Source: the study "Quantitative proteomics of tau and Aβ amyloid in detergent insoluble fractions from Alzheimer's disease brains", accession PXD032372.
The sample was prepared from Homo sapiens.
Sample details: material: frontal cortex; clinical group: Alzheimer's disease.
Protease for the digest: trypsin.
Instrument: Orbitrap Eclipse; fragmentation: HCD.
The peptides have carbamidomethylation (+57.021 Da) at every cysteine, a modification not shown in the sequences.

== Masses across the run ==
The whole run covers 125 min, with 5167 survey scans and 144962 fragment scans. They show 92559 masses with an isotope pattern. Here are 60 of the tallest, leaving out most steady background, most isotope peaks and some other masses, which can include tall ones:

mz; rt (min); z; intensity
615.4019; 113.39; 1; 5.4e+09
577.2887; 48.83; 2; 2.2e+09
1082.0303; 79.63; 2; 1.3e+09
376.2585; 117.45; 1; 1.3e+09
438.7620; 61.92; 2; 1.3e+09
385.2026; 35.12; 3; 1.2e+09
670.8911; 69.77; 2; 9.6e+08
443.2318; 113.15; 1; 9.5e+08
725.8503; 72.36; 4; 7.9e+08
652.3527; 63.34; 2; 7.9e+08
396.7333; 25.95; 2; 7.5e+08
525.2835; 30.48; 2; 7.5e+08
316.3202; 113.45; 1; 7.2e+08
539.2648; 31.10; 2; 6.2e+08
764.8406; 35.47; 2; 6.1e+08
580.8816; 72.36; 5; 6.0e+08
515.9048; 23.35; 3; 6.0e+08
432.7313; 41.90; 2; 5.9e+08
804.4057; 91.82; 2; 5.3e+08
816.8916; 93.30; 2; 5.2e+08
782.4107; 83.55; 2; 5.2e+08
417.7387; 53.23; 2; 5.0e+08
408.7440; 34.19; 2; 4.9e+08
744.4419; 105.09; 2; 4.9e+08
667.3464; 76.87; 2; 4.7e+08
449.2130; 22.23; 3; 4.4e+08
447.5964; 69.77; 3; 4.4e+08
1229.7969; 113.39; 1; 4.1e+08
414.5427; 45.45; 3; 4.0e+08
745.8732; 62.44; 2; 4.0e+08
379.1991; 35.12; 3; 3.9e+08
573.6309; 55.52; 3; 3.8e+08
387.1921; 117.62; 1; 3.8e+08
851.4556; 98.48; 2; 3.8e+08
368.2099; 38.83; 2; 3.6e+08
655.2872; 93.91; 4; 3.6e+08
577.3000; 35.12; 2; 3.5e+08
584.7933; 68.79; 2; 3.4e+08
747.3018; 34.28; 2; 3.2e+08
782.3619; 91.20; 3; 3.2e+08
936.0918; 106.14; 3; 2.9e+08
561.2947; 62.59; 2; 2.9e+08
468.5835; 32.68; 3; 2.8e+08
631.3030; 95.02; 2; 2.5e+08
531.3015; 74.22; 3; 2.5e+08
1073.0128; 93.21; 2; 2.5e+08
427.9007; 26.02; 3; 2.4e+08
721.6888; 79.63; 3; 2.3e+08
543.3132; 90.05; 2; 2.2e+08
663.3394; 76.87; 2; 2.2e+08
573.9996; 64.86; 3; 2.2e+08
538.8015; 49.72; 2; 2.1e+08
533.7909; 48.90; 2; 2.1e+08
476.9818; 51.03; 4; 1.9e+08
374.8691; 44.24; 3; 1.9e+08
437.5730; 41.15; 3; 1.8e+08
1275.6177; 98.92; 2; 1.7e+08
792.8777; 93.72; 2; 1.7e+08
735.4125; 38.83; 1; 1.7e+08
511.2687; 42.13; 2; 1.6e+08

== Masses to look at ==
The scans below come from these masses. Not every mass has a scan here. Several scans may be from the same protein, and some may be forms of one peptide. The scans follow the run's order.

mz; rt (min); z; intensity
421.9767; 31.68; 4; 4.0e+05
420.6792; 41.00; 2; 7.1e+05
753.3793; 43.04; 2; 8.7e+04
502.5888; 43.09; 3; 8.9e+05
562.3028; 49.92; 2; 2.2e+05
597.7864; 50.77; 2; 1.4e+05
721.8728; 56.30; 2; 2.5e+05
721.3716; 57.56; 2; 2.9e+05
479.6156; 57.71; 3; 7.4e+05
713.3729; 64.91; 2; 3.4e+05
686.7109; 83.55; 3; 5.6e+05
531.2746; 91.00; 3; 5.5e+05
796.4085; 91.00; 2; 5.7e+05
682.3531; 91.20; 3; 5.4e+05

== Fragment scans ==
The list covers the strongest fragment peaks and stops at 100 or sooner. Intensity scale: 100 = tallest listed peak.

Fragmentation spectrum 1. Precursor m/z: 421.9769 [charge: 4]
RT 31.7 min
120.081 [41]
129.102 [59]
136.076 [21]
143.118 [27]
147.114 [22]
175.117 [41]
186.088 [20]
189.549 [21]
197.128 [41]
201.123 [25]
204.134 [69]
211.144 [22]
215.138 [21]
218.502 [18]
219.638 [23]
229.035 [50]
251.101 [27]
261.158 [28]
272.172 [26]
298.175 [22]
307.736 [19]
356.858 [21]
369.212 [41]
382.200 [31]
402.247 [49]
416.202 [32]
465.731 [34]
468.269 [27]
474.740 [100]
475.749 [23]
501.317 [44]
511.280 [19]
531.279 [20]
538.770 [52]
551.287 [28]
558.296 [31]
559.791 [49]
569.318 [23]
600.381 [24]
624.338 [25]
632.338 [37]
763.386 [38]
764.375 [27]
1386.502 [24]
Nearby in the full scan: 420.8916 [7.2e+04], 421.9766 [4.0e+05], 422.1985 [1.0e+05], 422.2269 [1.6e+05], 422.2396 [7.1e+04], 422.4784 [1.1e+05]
Candidate: APLSPTGLGQGHTGHVR
Match confidence: very high
Protein: Rho guanine nucleotide exchange factor 17 (ARHGEF17, Q96PE2)
Peak identities:
ion	m/z
y9++	474.740
y11++	559.791
y1	175.117
b4	369.212
y7	763.386
y9-H2O++	465.731
y7++	382.200
y11-NH3++	551.287
y4	468.269
b7	624.338
y5	569.318
PLS internal	298.175
y10++	531.279

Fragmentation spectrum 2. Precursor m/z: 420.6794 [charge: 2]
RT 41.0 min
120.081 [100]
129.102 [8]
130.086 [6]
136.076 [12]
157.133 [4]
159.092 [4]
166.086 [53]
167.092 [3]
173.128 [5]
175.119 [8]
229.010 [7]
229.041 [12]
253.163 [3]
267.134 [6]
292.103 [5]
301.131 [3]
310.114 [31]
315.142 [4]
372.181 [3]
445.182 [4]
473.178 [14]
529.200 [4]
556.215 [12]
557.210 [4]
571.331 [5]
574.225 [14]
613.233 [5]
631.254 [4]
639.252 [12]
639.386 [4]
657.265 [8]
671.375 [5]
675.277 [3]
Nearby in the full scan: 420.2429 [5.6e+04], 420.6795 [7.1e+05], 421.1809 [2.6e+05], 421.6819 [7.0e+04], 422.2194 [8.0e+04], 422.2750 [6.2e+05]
Candidate: DGHYTTF
Match confidence: high
Protein: Ubiquitin carboxyl-terminal hydrolase 11 (USP11, P51784)
Peak identities:
ion	m/z
Imm-F	120.081
y1	166.086
b3	310.114
b5	574.225
b4	473.178
Imm-Y	136.076
b5-H2O	556.215
b6-H2O	657.265
y2	267.134
b3-H2O	292.103
a4	445.182
HY internal	301.131
b6	675.277

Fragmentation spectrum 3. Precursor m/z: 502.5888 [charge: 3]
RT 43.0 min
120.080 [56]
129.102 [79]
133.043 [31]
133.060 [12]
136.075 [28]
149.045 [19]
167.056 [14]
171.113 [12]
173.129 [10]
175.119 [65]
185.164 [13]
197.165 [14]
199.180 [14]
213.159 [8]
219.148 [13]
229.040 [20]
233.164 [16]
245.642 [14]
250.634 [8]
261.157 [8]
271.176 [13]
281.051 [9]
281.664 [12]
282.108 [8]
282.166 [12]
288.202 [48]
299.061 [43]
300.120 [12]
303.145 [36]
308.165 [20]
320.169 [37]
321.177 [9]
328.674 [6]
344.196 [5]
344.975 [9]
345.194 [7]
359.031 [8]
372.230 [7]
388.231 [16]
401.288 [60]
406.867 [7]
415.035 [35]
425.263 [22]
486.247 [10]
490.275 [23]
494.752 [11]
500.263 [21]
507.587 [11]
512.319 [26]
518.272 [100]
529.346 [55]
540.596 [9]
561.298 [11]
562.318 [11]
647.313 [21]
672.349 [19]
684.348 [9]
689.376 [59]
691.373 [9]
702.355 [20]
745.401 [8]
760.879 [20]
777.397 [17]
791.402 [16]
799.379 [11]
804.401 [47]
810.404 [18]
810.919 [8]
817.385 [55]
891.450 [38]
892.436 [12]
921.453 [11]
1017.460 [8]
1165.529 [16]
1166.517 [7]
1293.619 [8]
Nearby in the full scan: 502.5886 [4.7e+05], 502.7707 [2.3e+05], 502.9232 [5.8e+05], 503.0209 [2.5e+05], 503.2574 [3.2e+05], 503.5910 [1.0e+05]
Candidate: YRPTPSDCQLLR
Match confidence: very high
Protein: Arf-GAP with dual PH domain-containing protein 1 (ADAP1, O75689)
Peak identities:
ion	m/z
b4	518.272
y1	175.119
y3	401.288
y5	689.376
b7	817.385
y4	529.346
y2	288.202
y6	804.401
b2	320.169
b2-NH3	303.145
Imm-C(cam)	133.043
Imm-Y	136.075
y4-NH3	512.319
a4	490.275
b4-H2O	500.263
b5++	308.165
b6	702.355
y5-NH3	672.349
y2-NH3	271.176
PSD internal	300.120
b7-H2O	799.379
y8++	494.752
b6-H2O	684.348
PSD-H2O internal	282.108
b4-H2O++	250.634
y5++	345.194

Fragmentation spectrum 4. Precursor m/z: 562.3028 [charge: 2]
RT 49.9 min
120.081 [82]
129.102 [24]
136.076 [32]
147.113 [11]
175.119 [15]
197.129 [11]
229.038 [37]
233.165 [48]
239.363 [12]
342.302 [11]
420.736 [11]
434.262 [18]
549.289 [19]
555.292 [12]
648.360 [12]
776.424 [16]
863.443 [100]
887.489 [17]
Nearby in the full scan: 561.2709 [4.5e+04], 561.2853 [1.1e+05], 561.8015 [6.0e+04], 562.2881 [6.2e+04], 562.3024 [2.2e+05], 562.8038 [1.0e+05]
Candidate: LFSGAVDSTVK
Match confidence: very high
Protein: E3 ubiquitin-protein ligase TRAF7 (TRAF7, Q6Q0C0)
Peak identities:
ion	m/z
y9	863.443
Imm-F	120.081
a2	233.165
y1-H2O	129.102
y5	549.289
y4	434.262
y8	776.424
y6	648.360
y1	147.113

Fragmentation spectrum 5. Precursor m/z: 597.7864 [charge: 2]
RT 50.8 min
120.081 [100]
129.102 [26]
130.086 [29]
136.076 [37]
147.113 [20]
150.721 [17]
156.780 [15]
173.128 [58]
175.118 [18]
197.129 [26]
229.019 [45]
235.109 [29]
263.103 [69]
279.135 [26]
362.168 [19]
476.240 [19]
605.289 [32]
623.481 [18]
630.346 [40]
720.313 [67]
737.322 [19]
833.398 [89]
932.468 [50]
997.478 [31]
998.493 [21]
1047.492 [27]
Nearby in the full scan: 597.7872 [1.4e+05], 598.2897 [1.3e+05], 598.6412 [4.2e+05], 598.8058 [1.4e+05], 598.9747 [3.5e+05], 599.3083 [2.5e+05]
Candidate: FDVLDENQSK
Match confidence: very high
Protein: E3 ubiquitin-protein ligase TRAF7 (TRAF7, Q6Q0C0)
Peak identities:
ion	m/z
Imm-F	120.081
y7	833.398
b2	263.103
y6	720.313
y8	932.468
y5	605.289
y1-NH3	130.086
a2	235.109
y9	1047.492
y1-H2O	129.102
y1	147.113
y4	476.240
b3	362.168

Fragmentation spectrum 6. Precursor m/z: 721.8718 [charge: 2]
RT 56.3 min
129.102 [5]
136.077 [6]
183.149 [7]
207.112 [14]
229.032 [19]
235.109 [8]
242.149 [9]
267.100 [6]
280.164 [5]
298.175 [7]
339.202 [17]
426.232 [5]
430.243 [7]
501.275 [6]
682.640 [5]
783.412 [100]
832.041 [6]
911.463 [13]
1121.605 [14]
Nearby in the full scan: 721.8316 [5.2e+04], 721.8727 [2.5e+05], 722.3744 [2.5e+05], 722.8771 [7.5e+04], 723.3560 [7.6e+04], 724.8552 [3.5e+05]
Candidate: SFSPLQPGQAPTGR
Match confidence: high
Protein: Autophagy-related protein 9A (ATG9A, Q7Z3C6)
Peak identities:
ion	m/z
y8	783.412
PLQ internal	339.202
a2	207.112
y11	1121.605
y9	911.463
LQ internal	242.149
b2	235.109
y4	430.243
SPL internal	298.175
y5	501.275
SPL-H2O internal	280.164
SPLQ internal	426.232

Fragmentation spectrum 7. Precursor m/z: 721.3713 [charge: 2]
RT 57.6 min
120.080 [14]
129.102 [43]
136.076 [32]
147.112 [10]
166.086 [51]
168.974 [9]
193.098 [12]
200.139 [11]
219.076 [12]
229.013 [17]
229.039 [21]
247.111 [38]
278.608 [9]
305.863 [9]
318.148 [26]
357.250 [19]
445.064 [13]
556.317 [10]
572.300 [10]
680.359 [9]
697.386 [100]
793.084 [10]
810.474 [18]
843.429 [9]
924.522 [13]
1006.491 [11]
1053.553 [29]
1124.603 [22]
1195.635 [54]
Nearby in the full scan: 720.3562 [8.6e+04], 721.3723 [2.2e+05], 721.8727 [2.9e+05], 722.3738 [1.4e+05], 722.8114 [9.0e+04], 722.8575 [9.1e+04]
Candidate: VM(+15.99)AAENIPENPLK
Match confidence: very high
Protein: Signal transducer and activator of transcription 1-alpha/beta (STAT1, P42224)
Peak identities:
ion	m/z
y6	697.386
y11	1195.635
y1-H2O	129.102
b2	247.111
y9	1053.553
b3	318.148
y10	1124.603
y3	357.250
y7	810.474
y8	924.522
y1	147.112
y6-NH3	680.359

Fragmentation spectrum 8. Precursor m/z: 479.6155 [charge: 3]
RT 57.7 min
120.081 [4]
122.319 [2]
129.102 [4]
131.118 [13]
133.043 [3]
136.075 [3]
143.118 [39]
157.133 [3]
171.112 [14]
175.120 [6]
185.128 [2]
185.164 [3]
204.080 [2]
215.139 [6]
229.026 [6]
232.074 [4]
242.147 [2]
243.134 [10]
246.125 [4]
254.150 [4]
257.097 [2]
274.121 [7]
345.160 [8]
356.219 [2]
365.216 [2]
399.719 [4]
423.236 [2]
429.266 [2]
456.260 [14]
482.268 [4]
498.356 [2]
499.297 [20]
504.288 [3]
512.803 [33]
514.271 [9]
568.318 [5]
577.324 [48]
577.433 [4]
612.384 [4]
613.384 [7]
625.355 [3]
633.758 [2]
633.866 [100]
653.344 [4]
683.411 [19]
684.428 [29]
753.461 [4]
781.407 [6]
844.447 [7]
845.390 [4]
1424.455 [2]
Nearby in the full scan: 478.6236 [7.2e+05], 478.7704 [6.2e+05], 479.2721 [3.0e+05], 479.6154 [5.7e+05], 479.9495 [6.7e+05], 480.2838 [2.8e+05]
Candidate: AVLELLQRPGNAR
Match confidence: very high
Protein: Arf-GAP with dual PH domain-containing protein 1 (ADAP1, O75689)
Peak identities:
ion	m/z
y11++	633.866
y10++	577.324
a2	143.118
y9++	512.803
y8++	456.260
b2	171.112
LE internal	243.134
y5	514.271
y7-NH3	781.407
LE-CO internal	215.139
y1	175.120
y10-H2O++	568.318
y6-NH3	653.344
y7++	399.719
y11-NH3++	625.355
y9-NH3++	504.288
LEL internal	356.219
LQ internal	242.147

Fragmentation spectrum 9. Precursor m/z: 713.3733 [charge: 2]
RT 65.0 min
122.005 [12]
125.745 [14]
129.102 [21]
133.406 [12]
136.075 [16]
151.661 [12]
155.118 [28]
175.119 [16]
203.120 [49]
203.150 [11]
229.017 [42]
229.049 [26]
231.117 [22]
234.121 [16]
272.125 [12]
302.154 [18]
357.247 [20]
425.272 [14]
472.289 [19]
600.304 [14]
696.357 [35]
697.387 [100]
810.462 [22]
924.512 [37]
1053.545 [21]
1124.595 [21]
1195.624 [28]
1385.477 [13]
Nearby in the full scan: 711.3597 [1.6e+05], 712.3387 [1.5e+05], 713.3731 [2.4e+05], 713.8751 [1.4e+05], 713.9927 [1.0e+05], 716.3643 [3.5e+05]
Relative to scan 7, the neutral mass is about 16.00 Da lighter. Recurring here: that scan's y3, y6, y7, y8, y9, y10 and y11. Shifted by that mass: that scan's b2 to 231.117, b3 to 302.154.
Candidate: VMAAENIPENPLK
Match confidence: very high
Protein: Signal transducer and activator of transcription 1-alpha/beta (STAT1, P42224)
Peak identities:
ion	m/z
y6	697.387
a2	203.120
y8	924.512
y11	1195.624
b2	231.117
y7	810.462
y9	1053.545
y10	1124.595
y1-H2O	129.102
y3	357.247
b3	302.154
AAE internal	272.125

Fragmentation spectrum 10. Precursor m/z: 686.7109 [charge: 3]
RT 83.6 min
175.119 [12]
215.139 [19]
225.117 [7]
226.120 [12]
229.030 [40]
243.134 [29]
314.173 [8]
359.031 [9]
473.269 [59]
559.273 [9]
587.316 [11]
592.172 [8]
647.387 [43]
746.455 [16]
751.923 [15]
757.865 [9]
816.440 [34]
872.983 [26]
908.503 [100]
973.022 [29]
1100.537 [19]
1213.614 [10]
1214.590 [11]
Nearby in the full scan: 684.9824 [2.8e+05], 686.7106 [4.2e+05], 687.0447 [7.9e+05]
Candidate: IEAIEGSREDIVVPVYLR
Match confidence: very high
Protein: Ubiquitin carboxyl-terminal hydrolase 11 (USP11, P51784)
Peak identities:
ion	m/z
y16++	908.503
y5	647.387
y14++	816.440
y17++	973.022
b2	243.134
y15++	872.983
a2	215.139
y6	746.455
y13++	751.923
y1	175.119
b11	1213.614
b3	314.173

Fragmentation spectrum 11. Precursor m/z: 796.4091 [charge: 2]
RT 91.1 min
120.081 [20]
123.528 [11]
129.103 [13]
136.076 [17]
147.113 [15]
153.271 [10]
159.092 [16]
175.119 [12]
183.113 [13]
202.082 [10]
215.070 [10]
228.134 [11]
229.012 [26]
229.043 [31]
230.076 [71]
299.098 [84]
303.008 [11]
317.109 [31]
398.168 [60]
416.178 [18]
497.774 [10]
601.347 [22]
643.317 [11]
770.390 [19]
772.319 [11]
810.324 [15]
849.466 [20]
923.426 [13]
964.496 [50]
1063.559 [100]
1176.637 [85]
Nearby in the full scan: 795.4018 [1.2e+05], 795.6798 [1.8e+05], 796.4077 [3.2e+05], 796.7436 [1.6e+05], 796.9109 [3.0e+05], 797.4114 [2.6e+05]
Candidate: NDSVIVDTFHGLFK
Match confidence: very high
Protein: Ubiquitin carboxyl-terminal hydrolase 11 (USP11, P51784) (or a close relative)
Peak identities:
ion	m/z
y9	1063.559
y10	1176.637
b3-H2O	299.098
b2	230.076
b4-H2O	398.168
y8	964.496
b3	317.109
y5	601.347
y7	849.466
Imm-F	120.081
b4	416.178
y1	147.113
y1-H2O	129.103
a2	202.082

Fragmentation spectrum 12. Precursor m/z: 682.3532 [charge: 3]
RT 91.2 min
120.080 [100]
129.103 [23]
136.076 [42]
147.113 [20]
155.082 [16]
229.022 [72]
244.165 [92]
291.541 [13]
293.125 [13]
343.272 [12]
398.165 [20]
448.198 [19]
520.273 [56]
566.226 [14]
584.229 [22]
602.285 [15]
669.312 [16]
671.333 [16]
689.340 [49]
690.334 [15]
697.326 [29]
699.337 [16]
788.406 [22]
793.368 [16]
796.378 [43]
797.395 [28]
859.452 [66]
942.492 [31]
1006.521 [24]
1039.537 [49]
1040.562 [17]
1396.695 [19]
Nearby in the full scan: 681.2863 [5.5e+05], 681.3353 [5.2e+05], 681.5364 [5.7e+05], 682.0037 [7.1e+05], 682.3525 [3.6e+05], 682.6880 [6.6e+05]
Candidate: FHYLQVAFPGAGDADLVPK
Match confidence: high
Protein: Arf-GAP with dual PH domain-containing protein 1 (ADAP1, O75689)
Peak identities:
ion	m/z
Imm-F	120.080
y2	244.165
b7	859.452
y11++	520.273
y11	1039.537
b5	689.340
Imm-Y	136.076
y10	942.492
y8-NH3	797.395
b8	1006.521
y1-H2O	129.103
b6	788.406
y1	147.113
PGAGD internal	398.165
b3	448.198
PG internal	155.082
b5-H2O	671.333

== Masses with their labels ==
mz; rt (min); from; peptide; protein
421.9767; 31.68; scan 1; APLSPTGLGQGHTGHVR; ARHGEF17
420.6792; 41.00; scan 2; DGHYTTF; USP11
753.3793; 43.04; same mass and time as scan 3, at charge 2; YRPTPSDCQLLR; ADAP1
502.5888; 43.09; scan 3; YRPTPSDCQLLR; ADAP1
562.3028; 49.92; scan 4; LFSGAVDSTVK; TRAF7
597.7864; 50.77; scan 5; FDVLDENQSK; TRAF7
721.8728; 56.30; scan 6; SFSPLQPGQAPTGR; ATG9A
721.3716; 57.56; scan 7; VM(+15.99)AAENIPENPLK; STAT1
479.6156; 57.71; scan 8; AVLELLQRPGNAR; ADAP1
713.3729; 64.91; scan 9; VMAAENIPENPLK; STAT1
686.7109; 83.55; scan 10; IEAIEGSREDIVVPVYLR; USP11
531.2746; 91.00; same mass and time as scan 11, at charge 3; NDSVIVDTFHGLFK; USP11 (or a close relative)
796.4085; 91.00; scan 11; NDSVIVDTFHGLFK; USP11 (or a close relative)
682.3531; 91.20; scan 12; FHYLQVAFPGAGDADLVPK; ADAP1

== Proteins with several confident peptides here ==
- Scans 2, 10 and 11: 3 peptides of Ubiquitin carboxyl-terminal hydrolase 11 (USP11, P51784). These scans cover residues 450-463, 578-595 and 886-892 of its 963 residues. 1 of the peptides could also come from a close relative.
- Scans 3, 8 and 12: 3 peptides of Arf-GAP with dual PH domain-containing protein 1 (ADAP1, O75689). These scans cover residues 8-20, 94-105 and 230-248 of its 374 residues.
- Scans 4 and 5: 2 peptides of E3 ubiquitin-protein ligase TRAF7 (TRAF7, Q6Q0C0). These scans cover residues 337-346 and 656-666 of its 670 residues.